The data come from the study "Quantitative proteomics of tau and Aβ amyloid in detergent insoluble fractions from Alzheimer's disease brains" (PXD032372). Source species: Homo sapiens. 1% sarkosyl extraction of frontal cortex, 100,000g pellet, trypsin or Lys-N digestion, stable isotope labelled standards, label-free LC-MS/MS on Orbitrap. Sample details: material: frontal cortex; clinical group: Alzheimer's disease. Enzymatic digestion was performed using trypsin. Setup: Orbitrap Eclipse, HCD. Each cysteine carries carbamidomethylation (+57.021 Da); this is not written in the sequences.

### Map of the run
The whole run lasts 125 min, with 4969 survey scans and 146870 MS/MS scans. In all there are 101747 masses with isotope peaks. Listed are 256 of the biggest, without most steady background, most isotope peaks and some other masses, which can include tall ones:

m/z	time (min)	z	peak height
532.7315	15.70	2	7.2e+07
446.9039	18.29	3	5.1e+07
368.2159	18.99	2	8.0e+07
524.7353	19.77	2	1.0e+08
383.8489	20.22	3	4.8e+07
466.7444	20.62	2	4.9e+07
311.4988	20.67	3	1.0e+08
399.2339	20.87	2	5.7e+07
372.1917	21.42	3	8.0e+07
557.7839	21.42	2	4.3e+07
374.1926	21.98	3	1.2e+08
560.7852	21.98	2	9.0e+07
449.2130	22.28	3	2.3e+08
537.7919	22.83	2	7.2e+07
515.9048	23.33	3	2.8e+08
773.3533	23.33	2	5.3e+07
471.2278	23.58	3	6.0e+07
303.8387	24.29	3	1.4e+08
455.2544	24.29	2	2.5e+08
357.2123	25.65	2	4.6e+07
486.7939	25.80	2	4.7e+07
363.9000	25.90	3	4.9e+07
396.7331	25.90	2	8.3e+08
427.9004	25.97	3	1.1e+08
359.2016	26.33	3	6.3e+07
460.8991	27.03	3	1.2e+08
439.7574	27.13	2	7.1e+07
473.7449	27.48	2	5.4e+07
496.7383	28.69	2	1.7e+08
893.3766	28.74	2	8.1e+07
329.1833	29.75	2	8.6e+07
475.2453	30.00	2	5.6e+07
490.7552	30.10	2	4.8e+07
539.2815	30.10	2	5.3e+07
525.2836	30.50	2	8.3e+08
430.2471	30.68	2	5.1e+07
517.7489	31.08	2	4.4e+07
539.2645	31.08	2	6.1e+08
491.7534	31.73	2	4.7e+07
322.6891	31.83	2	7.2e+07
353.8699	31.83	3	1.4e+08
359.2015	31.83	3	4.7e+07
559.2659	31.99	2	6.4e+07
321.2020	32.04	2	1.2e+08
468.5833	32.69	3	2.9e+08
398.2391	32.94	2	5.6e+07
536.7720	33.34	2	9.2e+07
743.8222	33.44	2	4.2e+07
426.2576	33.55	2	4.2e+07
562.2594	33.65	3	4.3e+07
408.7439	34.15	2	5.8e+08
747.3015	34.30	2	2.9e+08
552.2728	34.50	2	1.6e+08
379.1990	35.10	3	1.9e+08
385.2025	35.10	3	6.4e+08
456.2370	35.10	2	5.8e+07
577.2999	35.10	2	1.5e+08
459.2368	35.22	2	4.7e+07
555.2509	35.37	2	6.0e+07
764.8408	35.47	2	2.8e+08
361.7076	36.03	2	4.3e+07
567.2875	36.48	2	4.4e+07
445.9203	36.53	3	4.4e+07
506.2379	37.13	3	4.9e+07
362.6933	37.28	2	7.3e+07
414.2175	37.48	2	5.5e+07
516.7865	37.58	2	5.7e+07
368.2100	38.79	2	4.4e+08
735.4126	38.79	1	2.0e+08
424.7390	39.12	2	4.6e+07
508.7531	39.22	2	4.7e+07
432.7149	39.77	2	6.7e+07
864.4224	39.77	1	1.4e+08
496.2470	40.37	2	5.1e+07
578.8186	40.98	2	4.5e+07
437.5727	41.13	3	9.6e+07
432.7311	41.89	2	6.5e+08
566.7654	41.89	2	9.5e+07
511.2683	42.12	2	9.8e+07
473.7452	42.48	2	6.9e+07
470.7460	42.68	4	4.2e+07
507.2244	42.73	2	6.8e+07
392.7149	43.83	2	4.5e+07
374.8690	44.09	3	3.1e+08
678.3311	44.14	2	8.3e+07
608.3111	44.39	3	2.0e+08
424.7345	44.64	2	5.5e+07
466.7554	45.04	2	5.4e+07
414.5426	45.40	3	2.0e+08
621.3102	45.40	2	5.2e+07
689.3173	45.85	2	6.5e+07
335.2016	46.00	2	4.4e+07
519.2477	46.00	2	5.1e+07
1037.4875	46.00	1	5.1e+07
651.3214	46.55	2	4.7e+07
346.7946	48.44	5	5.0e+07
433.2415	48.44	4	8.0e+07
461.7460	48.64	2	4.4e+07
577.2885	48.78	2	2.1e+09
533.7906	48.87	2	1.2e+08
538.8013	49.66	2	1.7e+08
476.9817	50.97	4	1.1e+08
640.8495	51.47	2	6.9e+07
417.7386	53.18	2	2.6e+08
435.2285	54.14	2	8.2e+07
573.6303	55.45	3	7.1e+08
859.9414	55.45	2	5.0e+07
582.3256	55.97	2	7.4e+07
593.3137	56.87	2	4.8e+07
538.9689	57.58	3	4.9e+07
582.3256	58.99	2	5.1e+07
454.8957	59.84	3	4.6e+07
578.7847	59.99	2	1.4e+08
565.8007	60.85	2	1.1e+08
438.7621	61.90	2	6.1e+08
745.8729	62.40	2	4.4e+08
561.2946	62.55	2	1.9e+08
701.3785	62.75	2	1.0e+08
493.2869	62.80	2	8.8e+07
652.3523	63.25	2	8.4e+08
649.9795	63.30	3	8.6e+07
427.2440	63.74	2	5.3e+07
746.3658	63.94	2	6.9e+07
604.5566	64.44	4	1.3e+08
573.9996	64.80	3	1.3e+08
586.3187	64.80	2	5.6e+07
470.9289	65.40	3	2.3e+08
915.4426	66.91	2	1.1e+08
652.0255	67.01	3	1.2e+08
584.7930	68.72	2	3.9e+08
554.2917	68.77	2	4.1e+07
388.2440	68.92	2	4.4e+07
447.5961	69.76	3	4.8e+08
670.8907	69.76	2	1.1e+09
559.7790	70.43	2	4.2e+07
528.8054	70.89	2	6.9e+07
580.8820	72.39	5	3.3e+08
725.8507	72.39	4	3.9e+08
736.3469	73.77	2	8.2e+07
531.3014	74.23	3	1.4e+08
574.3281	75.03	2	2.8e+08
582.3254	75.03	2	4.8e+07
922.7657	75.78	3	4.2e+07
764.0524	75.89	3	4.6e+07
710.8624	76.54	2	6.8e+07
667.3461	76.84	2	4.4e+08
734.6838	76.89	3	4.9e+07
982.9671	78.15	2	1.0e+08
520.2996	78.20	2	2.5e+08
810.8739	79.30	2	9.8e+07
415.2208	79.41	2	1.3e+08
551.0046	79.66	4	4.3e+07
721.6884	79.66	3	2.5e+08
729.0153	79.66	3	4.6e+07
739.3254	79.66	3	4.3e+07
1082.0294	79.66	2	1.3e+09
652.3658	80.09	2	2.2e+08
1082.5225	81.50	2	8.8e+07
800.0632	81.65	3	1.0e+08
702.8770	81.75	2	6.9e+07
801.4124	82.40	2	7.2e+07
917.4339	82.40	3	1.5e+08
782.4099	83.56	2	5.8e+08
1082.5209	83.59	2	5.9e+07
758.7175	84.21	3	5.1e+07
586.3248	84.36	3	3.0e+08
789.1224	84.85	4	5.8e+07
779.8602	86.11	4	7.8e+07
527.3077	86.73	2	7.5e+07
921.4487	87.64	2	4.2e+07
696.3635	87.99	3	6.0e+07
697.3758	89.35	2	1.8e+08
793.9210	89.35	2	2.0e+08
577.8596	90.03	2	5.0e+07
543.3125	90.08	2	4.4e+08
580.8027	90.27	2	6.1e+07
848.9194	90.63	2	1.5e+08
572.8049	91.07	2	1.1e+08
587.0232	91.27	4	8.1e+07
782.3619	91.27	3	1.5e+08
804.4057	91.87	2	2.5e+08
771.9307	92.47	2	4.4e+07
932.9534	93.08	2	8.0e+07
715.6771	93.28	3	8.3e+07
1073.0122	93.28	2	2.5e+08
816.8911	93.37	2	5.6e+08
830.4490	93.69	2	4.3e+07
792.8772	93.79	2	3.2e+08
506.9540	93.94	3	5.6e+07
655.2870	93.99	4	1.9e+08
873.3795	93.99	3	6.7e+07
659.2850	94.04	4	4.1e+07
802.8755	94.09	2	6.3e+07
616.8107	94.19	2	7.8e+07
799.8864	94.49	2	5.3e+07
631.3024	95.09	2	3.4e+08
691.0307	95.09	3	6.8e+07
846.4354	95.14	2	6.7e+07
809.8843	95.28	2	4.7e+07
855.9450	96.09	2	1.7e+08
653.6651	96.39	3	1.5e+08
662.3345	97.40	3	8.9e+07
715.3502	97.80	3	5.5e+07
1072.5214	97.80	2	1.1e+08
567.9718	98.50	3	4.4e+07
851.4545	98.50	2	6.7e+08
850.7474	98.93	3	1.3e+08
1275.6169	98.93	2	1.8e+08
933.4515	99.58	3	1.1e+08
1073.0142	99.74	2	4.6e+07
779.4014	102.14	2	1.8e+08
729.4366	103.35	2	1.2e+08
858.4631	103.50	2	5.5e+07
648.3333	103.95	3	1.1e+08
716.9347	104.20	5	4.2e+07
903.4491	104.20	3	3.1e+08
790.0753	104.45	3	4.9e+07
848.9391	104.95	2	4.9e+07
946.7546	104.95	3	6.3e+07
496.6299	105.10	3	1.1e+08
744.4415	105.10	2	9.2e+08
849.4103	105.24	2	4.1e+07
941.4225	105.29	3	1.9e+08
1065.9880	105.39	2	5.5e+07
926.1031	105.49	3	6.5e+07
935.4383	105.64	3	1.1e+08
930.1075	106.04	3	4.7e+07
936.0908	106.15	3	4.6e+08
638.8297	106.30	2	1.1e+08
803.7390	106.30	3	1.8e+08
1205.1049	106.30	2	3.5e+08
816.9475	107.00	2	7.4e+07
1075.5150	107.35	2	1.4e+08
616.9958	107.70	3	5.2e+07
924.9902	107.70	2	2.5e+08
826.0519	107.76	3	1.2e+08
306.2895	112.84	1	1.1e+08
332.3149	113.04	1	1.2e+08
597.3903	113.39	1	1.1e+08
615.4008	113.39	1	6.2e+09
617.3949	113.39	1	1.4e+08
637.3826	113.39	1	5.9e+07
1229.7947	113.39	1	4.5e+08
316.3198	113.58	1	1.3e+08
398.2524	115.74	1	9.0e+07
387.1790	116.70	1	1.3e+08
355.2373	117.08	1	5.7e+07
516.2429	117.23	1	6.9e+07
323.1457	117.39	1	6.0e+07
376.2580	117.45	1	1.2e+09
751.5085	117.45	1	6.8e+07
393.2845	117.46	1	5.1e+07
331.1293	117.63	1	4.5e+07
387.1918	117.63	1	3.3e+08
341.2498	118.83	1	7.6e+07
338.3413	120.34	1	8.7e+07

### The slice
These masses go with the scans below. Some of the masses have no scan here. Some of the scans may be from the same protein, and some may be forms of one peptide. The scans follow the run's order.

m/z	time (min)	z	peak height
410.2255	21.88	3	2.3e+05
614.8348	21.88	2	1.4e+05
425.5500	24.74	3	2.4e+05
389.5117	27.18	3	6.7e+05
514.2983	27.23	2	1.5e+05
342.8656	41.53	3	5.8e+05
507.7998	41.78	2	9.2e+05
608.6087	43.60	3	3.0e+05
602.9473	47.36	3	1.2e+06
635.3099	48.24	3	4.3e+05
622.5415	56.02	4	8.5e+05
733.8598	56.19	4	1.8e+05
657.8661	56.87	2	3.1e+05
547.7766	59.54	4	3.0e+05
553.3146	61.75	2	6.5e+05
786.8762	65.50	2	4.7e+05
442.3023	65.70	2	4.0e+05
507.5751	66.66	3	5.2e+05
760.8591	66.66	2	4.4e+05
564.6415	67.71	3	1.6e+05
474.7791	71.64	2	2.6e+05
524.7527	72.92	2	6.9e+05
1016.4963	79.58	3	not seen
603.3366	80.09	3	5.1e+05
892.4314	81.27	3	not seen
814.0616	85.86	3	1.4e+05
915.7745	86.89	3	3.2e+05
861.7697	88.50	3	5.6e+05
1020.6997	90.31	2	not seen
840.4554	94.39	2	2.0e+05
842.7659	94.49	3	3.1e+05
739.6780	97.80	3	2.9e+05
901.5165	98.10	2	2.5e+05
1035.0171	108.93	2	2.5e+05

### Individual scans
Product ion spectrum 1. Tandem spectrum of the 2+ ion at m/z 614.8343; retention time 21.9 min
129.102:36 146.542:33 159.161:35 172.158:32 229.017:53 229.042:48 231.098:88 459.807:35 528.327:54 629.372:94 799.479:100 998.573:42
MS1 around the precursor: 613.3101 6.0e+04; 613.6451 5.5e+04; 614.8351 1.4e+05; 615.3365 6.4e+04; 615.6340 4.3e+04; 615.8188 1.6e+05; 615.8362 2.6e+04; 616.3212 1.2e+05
Assigned peaks:
y5: 528.327
y6: 629.372
y8: 799.479
y10: 998.573
b2: 231.098
y1-18: 129.102
Peptide call: TEAQGITGARPK [90%]
From: G-protein coupled receptor-associated sorting protein 2 (GPRASP2, Q96D09)

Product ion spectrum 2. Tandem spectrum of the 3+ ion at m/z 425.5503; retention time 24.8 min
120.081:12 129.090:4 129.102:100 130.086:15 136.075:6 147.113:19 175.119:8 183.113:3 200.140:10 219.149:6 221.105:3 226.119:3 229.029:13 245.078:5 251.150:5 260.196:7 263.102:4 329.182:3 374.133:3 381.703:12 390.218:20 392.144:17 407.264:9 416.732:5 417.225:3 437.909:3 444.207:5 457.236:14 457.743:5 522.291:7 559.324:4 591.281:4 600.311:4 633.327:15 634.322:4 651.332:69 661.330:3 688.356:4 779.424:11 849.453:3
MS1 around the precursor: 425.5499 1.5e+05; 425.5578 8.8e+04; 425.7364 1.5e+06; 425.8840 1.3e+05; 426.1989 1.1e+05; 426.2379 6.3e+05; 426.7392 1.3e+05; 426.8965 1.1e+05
Assigned peaks:
y1: 147.113
b2: 200.140
b3: 329.182
b4: 457.236
y1-18: 129.102
y1-17: 130.086
b2-17: 183.113
Peptide call: KAEQEVEQWK [60%]
From: Formin-like protein 1 (FMNL1, O95466), if the peptide is right
Likely also present: AKEDFLK (2+, m/z 425.74): y2 260.196, y3 407.264, b4 444.207, y4 522.291, b5 591.281, y5 651.332, y6 779.424

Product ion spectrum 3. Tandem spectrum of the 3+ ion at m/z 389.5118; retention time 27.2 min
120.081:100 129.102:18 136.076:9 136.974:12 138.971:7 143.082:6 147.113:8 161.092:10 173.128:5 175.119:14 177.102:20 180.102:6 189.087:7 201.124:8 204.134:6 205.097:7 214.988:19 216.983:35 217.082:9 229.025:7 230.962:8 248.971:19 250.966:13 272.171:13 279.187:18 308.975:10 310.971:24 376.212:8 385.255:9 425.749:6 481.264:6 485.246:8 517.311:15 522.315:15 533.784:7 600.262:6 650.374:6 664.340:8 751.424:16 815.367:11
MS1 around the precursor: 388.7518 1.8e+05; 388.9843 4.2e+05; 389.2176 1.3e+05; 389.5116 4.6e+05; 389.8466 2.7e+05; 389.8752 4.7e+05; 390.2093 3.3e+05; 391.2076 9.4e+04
Assigned peaks:
y1: 147.113
y2: 204.134
y5: 485.246
y8: 815.367
b2: 205.097
y1-18: 129.102
a2: 177.102
imm F: 120.081
Peptide call: FGFSQDSGHGK [99%]
From: Leucine zipper putative tumor suppressor 1 (LZTS1, Q9Y250)

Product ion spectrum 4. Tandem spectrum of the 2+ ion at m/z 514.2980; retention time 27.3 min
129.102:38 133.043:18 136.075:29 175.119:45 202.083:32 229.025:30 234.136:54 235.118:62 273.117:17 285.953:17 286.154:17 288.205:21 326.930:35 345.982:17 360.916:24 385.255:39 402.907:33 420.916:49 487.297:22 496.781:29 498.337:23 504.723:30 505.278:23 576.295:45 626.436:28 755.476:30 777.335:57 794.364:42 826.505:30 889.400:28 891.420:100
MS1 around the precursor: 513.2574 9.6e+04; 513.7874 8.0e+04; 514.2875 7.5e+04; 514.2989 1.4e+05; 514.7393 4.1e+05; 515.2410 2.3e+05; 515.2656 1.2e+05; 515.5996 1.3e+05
Assigned peaks:
y1: 175.119
y2: 288.205
y3: 385.255
y4: 498.337
y5: 626.436
y6: 755.476
y7: 826.505
b2: 202.083
b3: 273.117
Peptide call: SNAEKLPLR [99%]
From: Unconventional myosin-IXa (MYO9A, B2RTY4)

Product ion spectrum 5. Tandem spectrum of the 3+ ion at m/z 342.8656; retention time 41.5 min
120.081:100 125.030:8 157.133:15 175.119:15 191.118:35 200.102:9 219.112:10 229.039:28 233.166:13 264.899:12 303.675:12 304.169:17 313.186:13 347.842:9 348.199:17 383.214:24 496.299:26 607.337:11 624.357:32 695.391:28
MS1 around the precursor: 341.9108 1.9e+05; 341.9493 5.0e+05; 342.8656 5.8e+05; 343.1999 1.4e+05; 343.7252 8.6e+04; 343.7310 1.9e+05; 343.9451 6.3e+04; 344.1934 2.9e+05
Assigned peaks:
y1: 175.119
y3: 383.214
y4: 496.299
y5: 624.357
y6: 695.391
y6^2+: 348.199
b2: 219.112
y5-17: 607.337
y5-17^2+: 304.169
a2: 191.118
int. AQ: 200.102
int. LAQ: 313.186
imm F: 120.081
Peptide call: AFLAQIHAR [99%]
From: Dystrobrevin alpha (DTNA, Q9Y4J8)

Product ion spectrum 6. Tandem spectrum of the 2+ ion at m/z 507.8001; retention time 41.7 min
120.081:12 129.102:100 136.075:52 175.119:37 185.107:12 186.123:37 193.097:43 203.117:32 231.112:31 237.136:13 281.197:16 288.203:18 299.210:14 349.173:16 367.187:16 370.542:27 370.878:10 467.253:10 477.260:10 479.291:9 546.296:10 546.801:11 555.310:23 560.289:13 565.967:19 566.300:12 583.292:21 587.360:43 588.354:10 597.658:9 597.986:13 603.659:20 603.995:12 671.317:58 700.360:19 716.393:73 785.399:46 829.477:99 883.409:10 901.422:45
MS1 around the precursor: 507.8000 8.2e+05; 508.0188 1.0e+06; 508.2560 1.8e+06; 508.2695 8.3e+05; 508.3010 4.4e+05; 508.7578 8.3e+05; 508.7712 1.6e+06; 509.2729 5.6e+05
Assigned peaks:
y1: 175.119
y2: 288.203
y6: 716.393
y7: 829.477
y8^2+: 479.291
b2: 186.123
b3: 299.210
b3-18: 281.197
Peptide call: GKLEGLELR [99%]
From: Leucine zipper putative tumor suppressor 1 (LZTS1, Q9Y250)

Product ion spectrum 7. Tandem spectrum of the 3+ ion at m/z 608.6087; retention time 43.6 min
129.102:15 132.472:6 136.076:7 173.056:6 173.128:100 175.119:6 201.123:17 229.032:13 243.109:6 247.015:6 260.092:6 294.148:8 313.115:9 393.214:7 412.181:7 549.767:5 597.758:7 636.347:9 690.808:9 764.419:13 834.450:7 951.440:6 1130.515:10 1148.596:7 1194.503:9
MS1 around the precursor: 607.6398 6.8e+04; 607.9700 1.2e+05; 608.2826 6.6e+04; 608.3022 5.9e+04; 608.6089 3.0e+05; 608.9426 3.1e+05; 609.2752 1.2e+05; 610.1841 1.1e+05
Assigned peaks:
y2: 294.148
y9: 1194.503
y9^2+: 597.758
y11^2+: 690.808
b2: 201.123
y1-18: 129.102
y3-64: 393.214
y9-64: 1130.515
a2: 173.128
int. DG: 173.056
imm Y: 136.076
Peptide call: SLDGASVN(+0.98)ENHEIYM(+15.99)K [45%]; alternatively SLDGASVNEN(+0.98)HEIYM(+15.99)K [35%]
The site of the modification is ambiguous.
From: Isoform 4 of Band 4.1-like protein 3 (EPB41L3, Q9Y2J2-4) (or a close relative)

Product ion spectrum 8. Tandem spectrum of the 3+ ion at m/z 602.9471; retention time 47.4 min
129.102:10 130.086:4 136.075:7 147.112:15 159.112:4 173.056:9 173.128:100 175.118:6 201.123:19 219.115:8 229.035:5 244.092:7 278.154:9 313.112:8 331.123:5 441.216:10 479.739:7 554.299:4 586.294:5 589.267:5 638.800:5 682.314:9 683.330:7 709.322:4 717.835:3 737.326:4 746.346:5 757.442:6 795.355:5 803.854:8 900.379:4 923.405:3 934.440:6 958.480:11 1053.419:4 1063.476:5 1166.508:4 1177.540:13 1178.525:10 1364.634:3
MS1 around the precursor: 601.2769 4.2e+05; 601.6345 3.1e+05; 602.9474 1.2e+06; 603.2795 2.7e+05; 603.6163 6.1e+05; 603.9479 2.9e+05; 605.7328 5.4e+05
Assigned peaks:
y1: 147.112
y2: 278.154
y3: 441.216
y4: 554.299
y7: 934.440
y8: 1063.476
y9^2+: 589.267
y10^2+: 638.800
y11^2+: 682.314
y12^2+: 717.835
y13^2+: 746.346
y14^2+: 803.854
b2: 201.123
y1-18: 129.102
y1-17: 130.086
y12-17^2+: 709.322
a2: 173.128
int. DG: 173.056
int. NE: 244.092
int. DGAS: 331.123
imm Y: 136.075
Peptide call: SLDGASVNENHEIYMK [99%]
From: Isoform 4 of Band 4.1-like protein 3 (EPB41L3, Q9Y2J2-4) (or a close relative)

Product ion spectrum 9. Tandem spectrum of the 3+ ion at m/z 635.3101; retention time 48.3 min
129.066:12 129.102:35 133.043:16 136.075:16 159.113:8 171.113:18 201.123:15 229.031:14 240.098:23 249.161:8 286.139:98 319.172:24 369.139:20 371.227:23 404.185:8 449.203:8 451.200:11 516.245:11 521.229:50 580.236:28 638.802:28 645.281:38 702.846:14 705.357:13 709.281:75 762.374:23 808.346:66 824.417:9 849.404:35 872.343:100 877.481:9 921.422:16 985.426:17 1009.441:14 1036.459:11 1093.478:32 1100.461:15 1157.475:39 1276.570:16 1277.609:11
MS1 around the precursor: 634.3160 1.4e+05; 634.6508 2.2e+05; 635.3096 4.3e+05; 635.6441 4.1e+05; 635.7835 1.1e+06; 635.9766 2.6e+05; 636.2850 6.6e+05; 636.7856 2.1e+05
Assigned peaks:
y3: 319.172
y5: 521.229
y7: 705.357
y8: 762.374
y9: 849.404
y10: 1009.441
y13: 1276.570
y13^2+: 638.802
y14^2+: 702.846
b2-18: 240.098
b3-18: 369.139
b8-18: 877.481
int. ELK: 371.227
imm C(cam): 133.043
Peptide call: EQELKPGLCSGALSDSGR [90%]
From: Leucine zipper putative tumor suppressor 1 (LZTS1, Q9Y250)
Likely also present: LGDLYEEEM(+15.99)R (2+, m/z 635.78): b2 171.113, b3 286.139, y3 451.200, y4 580.236, y5 709.281, y6 872.343, y7 985.426, y8 1100.461, y9 1157.475

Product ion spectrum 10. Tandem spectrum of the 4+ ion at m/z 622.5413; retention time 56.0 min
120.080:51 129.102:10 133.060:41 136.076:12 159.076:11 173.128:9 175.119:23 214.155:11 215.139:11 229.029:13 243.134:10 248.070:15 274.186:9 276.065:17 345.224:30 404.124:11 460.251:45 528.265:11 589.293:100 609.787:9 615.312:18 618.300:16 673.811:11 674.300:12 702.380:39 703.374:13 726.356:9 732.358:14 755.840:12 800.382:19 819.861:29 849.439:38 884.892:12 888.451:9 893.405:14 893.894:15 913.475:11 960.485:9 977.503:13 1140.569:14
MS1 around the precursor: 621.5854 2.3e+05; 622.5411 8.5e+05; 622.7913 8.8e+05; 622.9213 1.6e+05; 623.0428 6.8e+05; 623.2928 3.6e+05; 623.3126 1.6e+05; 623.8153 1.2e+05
Assigned peaks:
y1: 175.119
y2: 274.186
y3: 345.224
y4: 460.251
y5: 589.293
y6: 702.380
y7: 849.439
y8: 977.503
y9: 1140.569
b2: 276.065
b3: 404.124
b11^2+: 674.300
b12^2+: 755.840
b13^2+: 819.861
b14^2+: 893.405
y8-17: 960.485
b14-17^2+: 884.892
a2: 248.070
int. LE-28: 215.139
int. LE: 243.134
imm F: 120.080
imm Y: 136.076
Peptide call: DCQLNAHKDHQYQFLEDAVR [99%]
From: Transcription intermediary factor 1-beta (TRIM28, Q13263)

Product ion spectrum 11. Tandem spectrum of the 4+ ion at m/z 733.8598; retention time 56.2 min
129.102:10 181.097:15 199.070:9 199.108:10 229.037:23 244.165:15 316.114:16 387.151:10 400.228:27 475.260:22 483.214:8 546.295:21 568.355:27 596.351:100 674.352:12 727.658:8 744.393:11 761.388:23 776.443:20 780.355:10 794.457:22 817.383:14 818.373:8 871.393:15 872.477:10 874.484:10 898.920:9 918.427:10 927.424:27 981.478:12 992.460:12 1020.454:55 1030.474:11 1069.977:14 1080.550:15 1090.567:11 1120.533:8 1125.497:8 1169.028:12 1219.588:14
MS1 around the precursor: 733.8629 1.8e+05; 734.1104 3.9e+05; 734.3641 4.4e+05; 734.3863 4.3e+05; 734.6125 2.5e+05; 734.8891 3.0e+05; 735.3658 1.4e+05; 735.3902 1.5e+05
Assigned peaks:
y5: 475.260
y6: 546.295
y7: 674.352
y8: 761.388
y9: 874.484
y11: 1090.567
y12: 1219.588
y16^2+: 817.383
y17^2+: 898.920
y18^2+: 927.424
y20^2+: 1020.454
y21^2+: 1069.977
y22^2+: 1120.533
y23^2+: 1169.028
b4: 400.228
b6: 596.351
b8: 794.457
y15-17^2+: 780.355
y18-18^2+: 918.427
b8-18: 776.443
a6: 568.355
int. PT-18: 181.097
int. PT: 199.108
Peptide call: RATAPVPTVGEGYGYGHESELSQASAAAR [99%]
From: RNA-binding protein 4 (RBM4, Q9BWF3)

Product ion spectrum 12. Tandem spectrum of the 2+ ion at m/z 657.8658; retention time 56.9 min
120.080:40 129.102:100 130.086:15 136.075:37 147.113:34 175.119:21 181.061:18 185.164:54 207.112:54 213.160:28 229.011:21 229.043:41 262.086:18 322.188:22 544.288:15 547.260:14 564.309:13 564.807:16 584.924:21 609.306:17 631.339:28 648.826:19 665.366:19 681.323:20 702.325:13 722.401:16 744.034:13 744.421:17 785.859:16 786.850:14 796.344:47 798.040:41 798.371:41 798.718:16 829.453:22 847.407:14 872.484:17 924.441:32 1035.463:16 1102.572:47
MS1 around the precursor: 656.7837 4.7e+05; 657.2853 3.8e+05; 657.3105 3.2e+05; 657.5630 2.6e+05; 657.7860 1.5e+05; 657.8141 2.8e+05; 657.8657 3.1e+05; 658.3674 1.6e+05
Assigned peaks:
y1: 147.113
y5: 631.339
y6: 744.421
y7: 872.484
y9: 1102.572
b2: 213.160
y1-18: 129.102
y1-17: 130.086
a2: 185.164
Peptide call: VLTEQIENLQK [99%]
From: Unconventional myosin-IXa (MYO9A, B2RTY4)

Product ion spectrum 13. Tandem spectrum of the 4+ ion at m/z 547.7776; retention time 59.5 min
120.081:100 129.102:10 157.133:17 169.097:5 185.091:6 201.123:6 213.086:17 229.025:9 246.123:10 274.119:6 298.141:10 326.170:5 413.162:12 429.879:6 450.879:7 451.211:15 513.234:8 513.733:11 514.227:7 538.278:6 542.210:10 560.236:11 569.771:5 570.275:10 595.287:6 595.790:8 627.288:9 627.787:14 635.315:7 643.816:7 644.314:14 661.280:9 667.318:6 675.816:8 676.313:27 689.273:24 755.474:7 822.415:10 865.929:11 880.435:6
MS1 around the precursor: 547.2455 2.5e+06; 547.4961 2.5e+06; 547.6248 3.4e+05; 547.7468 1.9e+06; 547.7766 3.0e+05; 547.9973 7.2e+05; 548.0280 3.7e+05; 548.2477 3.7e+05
Assigned peaks:
y9: 880.435
y16^2+: 822.415
y17^2+: 865.929
y1-18: 129.102
a2: 157.133
Peptide call: AISWSPDSTHLLSASGDKTSK [60%]
From: WD repeat-containing protein 1 (WDR1, O75083), if the peptide is right

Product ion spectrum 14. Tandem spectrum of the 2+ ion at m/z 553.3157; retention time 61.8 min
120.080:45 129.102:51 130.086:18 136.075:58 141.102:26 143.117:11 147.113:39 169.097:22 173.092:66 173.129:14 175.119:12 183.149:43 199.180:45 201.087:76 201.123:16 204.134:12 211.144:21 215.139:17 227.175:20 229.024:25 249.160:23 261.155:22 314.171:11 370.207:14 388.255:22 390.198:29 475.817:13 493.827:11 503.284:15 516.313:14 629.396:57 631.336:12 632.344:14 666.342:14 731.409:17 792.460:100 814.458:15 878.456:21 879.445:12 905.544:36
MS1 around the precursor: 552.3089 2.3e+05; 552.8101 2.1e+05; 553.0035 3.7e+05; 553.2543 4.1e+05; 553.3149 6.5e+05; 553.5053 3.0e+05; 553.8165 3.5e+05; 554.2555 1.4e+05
Assigned peaks:
y1: 147.113
y4: 388.255
y5: 516.313
y6: 629.396
y7: 792.460
y8: 905.544
b2: 201.087
b3: 314.171
y1-18: 129.102
y1-17: 130.086
a2: 173.092
int. LQGA: 370.207
imm Y: 136.075
Peptide call: AEIYLQGALK [99%]
From: Trafficking protein particle complex subunit 10 (TRAPPC10, P48553)

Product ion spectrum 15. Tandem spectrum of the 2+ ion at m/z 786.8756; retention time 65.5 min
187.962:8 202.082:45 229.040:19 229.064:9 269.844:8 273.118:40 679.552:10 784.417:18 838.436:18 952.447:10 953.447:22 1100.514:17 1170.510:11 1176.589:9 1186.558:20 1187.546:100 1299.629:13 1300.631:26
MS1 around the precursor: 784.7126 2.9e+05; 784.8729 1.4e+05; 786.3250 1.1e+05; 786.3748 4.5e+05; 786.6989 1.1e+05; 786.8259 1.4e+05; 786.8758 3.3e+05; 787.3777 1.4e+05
Assigned peaks:
y8: 952.447
y10: 1186.558
y11: 1299.629
b2: 202.082
b3: 273.118
y8 iso1: 953.447
y11 iso1: 1300.631
Peptide call: NSAISFDNSGIQYR at M+1 [85%]
From: Gamma-aminobutyric acid receptor subunit beta-3 (GABRB3, P28472)

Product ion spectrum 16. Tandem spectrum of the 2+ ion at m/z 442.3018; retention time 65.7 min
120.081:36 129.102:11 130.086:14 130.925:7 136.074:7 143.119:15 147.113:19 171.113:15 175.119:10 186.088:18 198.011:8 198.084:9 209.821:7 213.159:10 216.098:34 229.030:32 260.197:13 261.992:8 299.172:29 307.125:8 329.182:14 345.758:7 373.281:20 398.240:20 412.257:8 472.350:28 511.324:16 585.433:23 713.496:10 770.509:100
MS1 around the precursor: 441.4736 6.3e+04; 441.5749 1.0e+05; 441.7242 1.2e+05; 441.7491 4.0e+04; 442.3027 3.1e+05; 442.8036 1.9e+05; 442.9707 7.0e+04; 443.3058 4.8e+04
Assigned peaks:
y1: 147.113
y2: 260.197
y3: 373.281
y4: 472.350
y5: 585.433
y6: 713.496
y7: 770.509
b2: 171.113
b3: 299.172
b4: 412.257
b5: 511.324
y1-18: 129.102
y1-17: 130.086
a2: 143.119
int. GQ: 186.088
int. IV: 213.159
int. GQIV: 398.240
Peptide call: IGQIVLLK [99%]
From: WD repeat-containing protein 1 (WDR1, O75083)

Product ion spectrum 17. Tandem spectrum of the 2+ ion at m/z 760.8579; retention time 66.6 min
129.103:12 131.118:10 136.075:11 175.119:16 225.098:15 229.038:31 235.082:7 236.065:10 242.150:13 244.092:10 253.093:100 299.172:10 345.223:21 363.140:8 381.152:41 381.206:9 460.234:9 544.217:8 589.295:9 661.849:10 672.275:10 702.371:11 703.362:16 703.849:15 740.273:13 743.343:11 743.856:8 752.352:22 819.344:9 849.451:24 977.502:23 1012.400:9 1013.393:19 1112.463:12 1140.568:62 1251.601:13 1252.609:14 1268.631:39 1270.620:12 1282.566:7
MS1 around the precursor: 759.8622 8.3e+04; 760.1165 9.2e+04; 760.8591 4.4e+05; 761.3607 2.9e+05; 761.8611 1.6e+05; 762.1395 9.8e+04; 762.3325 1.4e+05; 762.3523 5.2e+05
Relative to scan 10, the neutral mass is about 966.43 Da lighter. Shared peaks include scan 10's y1, y3, y5, y6, y7, y8 and y9.
Assigned peaks:
y1: 175.119
y3: 345.223
y5: 589.295
y6: 702.371
y7: 849.451
y8: 977.502
y9: 1140.568
y10: 1268.631
b2: 253.093
b3: 381.152
b4: 544.217
b5: 672.275
b6: 819.344
y10-17: 1251.601
b2-18: 235.082
b3-18: 363.140
a2: 225.098
precursor-17^2+: 752.352
imm Y: 136.075
y10-17 iso1: 1252.609
Peptide call: DHQYQFLEDAVR [99%]
From: Transcription intermediary factor 1-beta (TRIM28, Q13263)

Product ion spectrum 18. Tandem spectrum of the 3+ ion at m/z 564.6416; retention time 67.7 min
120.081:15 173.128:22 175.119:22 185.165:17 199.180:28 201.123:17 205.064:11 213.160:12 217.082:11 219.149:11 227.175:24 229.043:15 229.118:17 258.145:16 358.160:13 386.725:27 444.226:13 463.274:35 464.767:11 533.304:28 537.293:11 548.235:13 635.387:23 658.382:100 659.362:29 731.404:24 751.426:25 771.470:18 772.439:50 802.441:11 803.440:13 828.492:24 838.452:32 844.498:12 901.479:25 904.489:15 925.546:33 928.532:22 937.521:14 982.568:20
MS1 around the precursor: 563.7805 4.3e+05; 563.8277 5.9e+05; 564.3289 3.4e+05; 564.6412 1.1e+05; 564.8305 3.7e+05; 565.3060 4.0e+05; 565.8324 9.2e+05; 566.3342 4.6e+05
Assigned peaks:
y1: 175.119
y7: 751.426
y8: 838.452
y9: 937.521
b2: 229.118
b3: 358.160
y13-17^2+: 659.362
a2: 201.123
Peptide call: IDELGNLVSPHATGIR [85%]
From: Protein cordon-bleu (COBL, O75128)
Likely also present: M(+15.99)GPGIGAILER (2+, m/z 565.31): b2 205.064, y7 771.470, y8 828.492, y9 925.546, y10 982.568

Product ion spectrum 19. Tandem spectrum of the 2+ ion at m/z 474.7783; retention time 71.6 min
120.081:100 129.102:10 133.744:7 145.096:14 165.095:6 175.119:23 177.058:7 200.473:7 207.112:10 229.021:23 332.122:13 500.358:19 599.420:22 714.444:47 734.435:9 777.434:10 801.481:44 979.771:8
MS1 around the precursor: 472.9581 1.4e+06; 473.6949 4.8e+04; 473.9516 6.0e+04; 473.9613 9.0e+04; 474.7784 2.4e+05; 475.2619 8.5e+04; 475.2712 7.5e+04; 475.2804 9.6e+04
Assigned peaks:
y1: 175.119
y4: 500.358
y5: 599.420
y6: 714.444
y7: 801.481
b3-18: 332.122
a2: 207.112
imm F: 120.081
Peptide call: FSDVLVLR [99%]
From: Unconventional myosin-IXa (MYO9A, B2RTY4)

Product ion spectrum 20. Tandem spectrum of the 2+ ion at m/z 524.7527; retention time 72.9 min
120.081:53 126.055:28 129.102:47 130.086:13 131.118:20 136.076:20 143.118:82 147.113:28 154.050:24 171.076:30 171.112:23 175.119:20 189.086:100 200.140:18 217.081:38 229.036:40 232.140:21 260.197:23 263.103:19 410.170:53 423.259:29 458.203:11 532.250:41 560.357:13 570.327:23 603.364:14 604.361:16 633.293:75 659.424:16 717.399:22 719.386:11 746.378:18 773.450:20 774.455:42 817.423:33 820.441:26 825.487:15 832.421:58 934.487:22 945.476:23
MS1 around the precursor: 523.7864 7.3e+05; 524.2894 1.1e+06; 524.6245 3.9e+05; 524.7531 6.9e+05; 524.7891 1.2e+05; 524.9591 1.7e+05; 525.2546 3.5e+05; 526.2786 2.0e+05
Assigned peaks:
y1: 147.113
y2: 260.197
y3: 423.259
y4: 570.327
y5: 717.399
y6: 832.421
b2: 217.081
y1-18: 129.102
y1-17: 130.086
a2: 189.086
int. DFF: 410.170
int. FFY: 458.203
imm F: 120.081
imm Y: 136.076
Peptide call: SEDFFYIK [99%]
From: Leucine zipper putative tumor suppressor 1 (LZTS1, Q9Y250)

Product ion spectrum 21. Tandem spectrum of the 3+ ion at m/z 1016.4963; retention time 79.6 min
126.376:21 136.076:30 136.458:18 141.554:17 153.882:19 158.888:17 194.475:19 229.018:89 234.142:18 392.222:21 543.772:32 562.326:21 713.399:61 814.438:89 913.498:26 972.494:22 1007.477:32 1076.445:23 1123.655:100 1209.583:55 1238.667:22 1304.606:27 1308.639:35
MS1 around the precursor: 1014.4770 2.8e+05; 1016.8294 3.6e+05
Assigned peaks:
y7: 713.399
y8: 814.438
y9: 913.498
y11: 1123.655
y11^2+: 562.326
y12: 1238.667
imm Y: 136.076
Peptide call: NSMSSLPTHSTSSSYQLDPLVTPVGPTSR at M+1 [60%]
From: Leucine zipper putative tumor suppressor 1 (LZTS1, Q9Y250), if the peptide is right

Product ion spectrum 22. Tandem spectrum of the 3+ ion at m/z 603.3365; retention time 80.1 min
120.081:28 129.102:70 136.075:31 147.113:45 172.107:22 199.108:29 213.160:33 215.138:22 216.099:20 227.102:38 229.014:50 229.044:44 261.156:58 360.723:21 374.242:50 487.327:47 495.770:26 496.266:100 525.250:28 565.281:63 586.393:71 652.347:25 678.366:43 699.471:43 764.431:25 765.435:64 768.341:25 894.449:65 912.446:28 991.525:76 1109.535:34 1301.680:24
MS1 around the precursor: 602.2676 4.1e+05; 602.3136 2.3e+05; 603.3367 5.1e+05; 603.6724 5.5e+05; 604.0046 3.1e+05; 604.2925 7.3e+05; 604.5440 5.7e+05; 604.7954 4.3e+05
Assigned peaks:
y1: 147.113
y2: 261.156
y3: 374.242
y4: 487.327
y5: 586.393
y6: 699.471
b4: 565.281
b5: 678.366
b7: 894.449
b9: 1109.535
y1-18: 129.102
b11-18^2+: 652.347
b13-18^2+: 765.435
int. LV: 213.160
int. LT: 215.138
int. SQ: 216.099
imm Y: 136.075
Peptide call: KYCILTDSQLVLLNK [99%]
From: Isoform 2 of Ras GTPase-activating protein nGAP (RASAL2, Q9UJF2-2)

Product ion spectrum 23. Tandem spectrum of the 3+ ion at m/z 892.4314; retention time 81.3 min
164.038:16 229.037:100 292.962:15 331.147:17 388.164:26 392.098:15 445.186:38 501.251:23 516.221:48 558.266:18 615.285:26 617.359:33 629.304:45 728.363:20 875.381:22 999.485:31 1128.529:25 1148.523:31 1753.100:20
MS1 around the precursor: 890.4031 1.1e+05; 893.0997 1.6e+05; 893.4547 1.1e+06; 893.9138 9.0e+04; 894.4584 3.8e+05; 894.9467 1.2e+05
Assigned peaks: none
Peptide call: none found

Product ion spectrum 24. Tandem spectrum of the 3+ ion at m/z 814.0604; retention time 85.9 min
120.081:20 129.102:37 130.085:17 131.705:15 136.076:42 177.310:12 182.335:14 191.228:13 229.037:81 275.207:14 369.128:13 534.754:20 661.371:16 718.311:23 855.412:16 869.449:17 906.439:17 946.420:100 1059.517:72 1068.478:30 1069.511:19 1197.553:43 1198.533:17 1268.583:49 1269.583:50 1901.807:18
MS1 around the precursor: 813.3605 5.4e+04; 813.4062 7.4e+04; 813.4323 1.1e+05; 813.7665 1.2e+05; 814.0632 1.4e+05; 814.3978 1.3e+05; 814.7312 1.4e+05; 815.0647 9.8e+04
Assigned peaks:
y2: 275.207
y5: 661.371
y8^2+: 534.754
y9: 1197.553
y10: 1268.583
b6: 718.311
b8: 946.420
b9: 1059.517
y1-18: 129.102
y1-17: 130.085
imm Y: 136.076
y10 iso1: 1269.583
Peptide call: KVCDNTLDIIAEYDEEWAKK [90%]
From: Kinesin-associated protein 3 (KIFAP3, Q92845)

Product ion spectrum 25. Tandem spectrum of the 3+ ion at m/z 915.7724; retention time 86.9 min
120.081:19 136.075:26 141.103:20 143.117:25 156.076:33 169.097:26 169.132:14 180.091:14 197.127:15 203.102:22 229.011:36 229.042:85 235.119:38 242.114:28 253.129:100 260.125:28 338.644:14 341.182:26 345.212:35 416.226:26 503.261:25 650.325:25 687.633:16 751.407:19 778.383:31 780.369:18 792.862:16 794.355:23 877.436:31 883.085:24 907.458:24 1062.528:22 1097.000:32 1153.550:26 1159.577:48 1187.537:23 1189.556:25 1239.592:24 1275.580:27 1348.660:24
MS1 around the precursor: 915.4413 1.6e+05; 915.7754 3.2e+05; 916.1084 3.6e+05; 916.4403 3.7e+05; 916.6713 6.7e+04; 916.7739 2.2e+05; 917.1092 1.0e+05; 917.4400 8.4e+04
Assigned peaks: none
Peptide call: unknown

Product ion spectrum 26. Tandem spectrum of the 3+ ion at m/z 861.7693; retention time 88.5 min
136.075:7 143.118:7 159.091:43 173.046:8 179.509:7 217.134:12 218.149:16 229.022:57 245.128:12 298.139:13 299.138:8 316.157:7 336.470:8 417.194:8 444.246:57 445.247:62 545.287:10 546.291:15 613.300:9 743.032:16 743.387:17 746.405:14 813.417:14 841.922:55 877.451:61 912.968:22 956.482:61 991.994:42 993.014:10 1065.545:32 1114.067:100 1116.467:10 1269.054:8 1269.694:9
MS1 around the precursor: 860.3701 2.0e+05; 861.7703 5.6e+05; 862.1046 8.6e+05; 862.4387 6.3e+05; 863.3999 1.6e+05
Assigned peaks:
y17^2+: 813.417
y18^2+: 841.922
y19^2+: 877.451
y20^2+: 912.968
y21^2+: 956.482
y22^2+: 991.994
y23^2+: 1065.545
y24^2+: 1114.067
a2: 143.118
int. PF-28: 217.134
int. PF: 245.128
imm W: 159.091
Peptide call: GLWPFASAAGGGGSEAAGAEQALVRPR [90%]
From: Tumor suppressor candidate 2 (TUSC2, O75896)

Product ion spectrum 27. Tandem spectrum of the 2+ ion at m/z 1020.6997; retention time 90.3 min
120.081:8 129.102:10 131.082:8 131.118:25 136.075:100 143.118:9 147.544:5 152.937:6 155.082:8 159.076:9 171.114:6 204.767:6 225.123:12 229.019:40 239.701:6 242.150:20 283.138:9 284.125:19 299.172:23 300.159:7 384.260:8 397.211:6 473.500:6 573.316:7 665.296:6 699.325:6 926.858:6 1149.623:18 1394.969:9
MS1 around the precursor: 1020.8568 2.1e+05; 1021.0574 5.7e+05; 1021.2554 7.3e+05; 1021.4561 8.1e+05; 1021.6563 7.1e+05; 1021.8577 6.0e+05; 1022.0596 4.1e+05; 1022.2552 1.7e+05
Assigned peaks: none
Peptide call: no peptide assigned

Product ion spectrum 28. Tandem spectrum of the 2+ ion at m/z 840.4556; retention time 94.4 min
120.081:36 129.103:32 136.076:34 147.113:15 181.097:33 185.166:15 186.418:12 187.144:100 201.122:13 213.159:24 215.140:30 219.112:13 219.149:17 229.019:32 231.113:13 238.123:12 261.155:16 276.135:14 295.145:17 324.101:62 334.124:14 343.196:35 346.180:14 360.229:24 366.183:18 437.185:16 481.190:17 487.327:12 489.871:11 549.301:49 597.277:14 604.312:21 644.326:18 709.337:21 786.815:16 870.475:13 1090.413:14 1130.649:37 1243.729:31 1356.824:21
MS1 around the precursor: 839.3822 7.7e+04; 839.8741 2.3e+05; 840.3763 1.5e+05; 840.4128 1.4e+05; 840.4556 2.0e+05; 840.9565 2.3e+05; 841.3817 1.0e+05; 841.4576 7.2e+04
Compared with scan 22, this peptide measures about 128.09 Da lighter. Shared peaks include scan 22's y1, y2 and y4. Shifted by that mass: that scan's b4 to 437.185 (b3 here).
Assigned peaks:
y1: 147.113
y2: 261.155
y4: 487.327
y10: 1130.649
y11: 1243.729
y12: 1356.824
b2: 324.101
b3: 437.185
y1-18: 129.103
imm Y: 136.076
Peptide call: YCILTDSQLVLLNK [90%]
From: Isoform 2 of Ras GTPase-activating protein nGAP (RASAL2, Q9UJF2-2)

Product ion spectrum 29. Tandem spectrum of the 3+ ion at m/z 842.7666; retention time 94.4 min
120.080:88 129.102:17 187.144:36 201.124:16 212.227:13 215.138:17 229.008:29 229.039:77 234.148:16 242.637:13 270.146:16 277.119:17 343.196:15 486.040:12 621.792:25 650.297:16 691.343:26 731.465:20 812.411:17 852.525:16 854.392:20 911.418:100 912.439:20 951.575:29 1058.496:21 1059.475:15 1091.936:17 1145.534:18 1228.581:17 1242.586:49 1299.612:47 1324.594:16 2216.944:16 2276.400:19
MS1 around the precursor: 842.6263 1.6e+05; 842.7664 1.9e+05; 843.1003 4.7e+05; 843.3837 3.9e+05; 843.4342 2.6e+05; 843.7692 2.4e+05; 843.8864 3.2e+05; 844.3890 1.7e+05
Assigned peaks:
y6: 691.343
y7: 854.392
y8: 911.418
y9: 1058.496
y10: 1145.534
y11: 1242.586
y11^2+: 621.792
y12: 1299.612
y12^2+: 650.297
b8: 852.525
b9: 951.575
a2: 201.124
int. PTA: 270.146
int. FE: 277.119
imm F: 120.080
Peptide call: EVLKLPTAVFEGPSFGYTEQSAR [90%]
From: Dystrobrevin alpha (DTNA, Q9Y4J8)

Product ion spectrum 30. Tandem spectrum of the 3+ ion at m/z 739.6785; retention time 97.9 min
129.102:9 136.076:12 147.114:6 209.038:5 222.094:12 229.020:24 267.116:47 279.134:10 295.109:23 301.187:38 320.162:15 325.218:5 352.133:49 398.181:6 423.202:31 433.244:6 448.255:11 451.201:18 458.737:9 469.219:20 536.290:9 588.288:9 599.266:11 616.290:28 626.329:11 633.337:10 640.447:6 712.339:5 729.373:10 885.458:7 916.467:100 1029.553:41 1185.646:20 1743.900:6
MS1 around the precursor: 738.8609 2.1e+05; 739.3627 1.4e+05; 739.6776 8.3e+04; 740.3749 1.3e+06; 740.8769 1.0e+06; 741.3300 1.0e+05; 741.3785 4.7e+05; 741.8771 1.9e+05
Assigned peaks: none
Peptide call: unassigned

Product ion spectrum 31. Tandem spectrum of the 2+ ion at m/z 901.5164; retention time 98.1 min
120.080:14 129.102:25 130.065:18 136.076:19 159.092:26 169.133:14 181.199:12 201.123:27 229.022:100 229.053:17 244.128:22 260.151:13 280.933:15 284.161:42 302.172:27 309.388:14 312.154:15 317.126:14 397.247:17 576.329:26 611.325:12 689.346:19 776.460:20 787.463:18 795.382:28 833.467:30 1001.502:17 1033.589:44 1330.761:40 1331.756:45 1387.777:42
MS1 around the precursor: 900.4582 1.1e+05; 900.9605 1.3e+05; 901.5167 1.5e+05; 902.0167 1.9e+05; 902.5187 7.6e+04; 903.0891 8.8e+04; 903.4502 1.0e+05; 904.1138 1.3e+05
Assigned peaks:
y6: 576.329
y8: 776.460
y9: 833.467
y11: 1033.589
y14: 1330.761
y15: 1387.777
b2: 201.123
b3: 302.172
y1-18: 129.102
b3-18: 284.161
b4-18: 397.247
int. SGV: 244.128
y14 iso1: 1331.756
Peptide call: SLTLGPSLSLGSISGVSVK [90%]
From: Protein cordon-bleu (COBL, O75128)

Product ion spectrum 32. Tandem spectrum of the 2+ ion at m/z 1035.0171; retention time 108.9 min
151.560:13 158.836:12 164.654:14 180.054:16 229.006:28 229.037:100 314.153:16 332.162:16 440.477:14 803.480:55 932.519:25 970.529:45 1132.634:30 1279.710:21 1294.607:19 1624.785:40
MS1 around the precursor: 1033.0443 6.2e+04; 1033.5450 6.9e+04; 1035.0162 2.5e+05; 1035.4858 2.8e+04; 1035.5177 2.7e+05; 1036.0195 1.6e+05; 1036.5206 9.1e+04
Assigned peaks:
y7: 803.480
y8: 932.519
y10: 1132.634
y11: 1279.710
y14: 1624.785
b3: 332.162
b3-18: 314.153
Peptide call: MSLIDDDFSLEPLISAFR [90%]
From: G-protein coupled receptor-associated sorting protein 2 (GPRASP2, Q96D09)

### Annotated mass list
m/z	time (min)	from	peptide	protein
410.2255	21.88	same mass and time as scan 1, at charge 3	TEAQGITGARPK	GPRASP2
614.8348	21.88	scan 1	TEAQGITGARPK	GPRASP2
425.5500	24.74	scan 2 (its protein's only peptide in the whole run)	KAEQEVEQWK (uncertain)	FMNL1, if the peptide is right (rests on one peptide)
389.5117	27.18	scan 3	FGFSQDSGHGK	LZTS1
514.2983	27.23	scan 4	SNAEKLPLR	MYO9A
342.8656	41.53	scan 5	AFLAQIHAR	DTNA
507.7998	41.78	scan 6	GKLEGLELR	LZTS1
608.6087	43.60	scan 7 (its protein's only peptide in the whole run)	SLDGASVN(+0.98)ENHEIYM(+15.99)K (site uncertain)	EPB41L3 (or a close relative) (rests on one peptide)
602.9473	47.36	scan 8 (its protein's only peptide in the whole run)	SLDGASVNENHEIYMK	EPB41L3 (or a close relative) (rests on one peptide)
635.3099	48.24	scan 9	EQELKPGLCSGALSDSGR	LZTS1
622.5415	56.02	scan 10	DCQLNAHKDHQYQFLEDAVR	TRIM28
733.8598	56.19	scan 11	RATAPVPTVGEGYGYGHESELSQASAAAR	RBM4
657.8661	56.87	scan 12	VLTEQIENLQK	MYO9A
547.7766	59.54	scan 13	AISWSPDSTHLLSASGDKTSK (uncertain)	WDR1, if the peptide is right
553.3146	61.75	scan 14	AEIYLQGALK	TRAPPC10
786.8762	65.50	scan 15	NSAISFDNSGIQYR at M+1	GABRB3
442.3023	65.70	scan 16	IGQIVLLK	WDR1
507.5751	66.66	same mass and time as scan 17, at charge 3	DHQYQFLEDAVR	TRIM28
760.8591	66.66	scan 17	DHQYQFLEDAVR	TRIM28
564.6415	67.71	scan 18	IDELGNLVSPHATGIR	COBL
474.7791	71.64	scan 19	FSDVLVLR	MYO9A
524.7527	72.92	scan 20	SEDFFYIK	LZTS1
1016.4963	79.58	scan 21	NSMSSLPTHSTSSSYQLDPLVTPVGPTSR at M+1 (uncertain)	LZTS1, if the peptide is right
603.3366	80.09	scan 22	KYCILTDSQLVLLNK	RASAL2
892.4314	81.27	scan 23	unassigned	-
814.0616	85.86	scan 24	KVCDNTLDIIAEYDEEWAKK	KIFAP3
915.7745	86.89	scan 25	unassigned	-
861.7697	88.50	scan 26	GLWPFASAAGGGGSEAAGAEQALVRPR	TUSC2
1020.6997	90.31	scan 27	unassigned	-
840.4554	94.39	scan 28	YCILTDSQLVLLNK	RASAL2
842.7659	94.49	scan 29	EVLKLPTAVFEGPSFGYTEQSAR	DTNA
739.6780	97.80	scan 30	unassigned	-
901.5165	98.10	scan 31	SLTLGPSLSLGSISGVSVK	COBL
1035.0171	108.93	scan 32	MSLIDDDFSLEPLISAFR	GPRASP2

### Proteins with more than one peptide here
- Scans 1 and 32: 2 peptides of G-protein coupled receptor-associated sorting protein 2 (GPRASP2, Q96D09). These scans cover residues 88-99 and 796-813 of its 838 residues.
- Scans 3, 6, 9 and 20: 4 peptides of Leucine zipper putative tumor suppressor 1 (LZTS1, Q9Y250). These scans cover residues 44-54, 62-69, 159-176 and 424-432 of its 596 residues. Scan 21 may belong here too.
- Scans 4, 12 and 19: 3 peptides of Unconventional myosin-IXa (MYO9A, B2RTY4). These scans cover residues 918-934 and 2335-2345 of its 2548 residues.
- Scans 5 and 29: 2 peptides of Dystrobrevin alpha (DTNA, Q9Y4J8). These scans cover residues 173-195 and 668-676 of its 743 residues.
- Scans 10 and 17: 2 peptides of Transcription intermediary factor 1-beta (TRIM28, Q13263). These scans cover residues 231-250 of its 835 residues.
- Scans 18 and 31: 2 peptides of Protein cordon-bleu (COBL, O75128). These scans cover residues 276-294 and 733-748 of its 1261 residues.
- Scans 22 and 28: 2 peptides of Isoform 2 of Ras GTPase-activating protein nGAP (RASAL2, Q9UJF2-2). These scans cover residues 93-107 of its 1280 residues.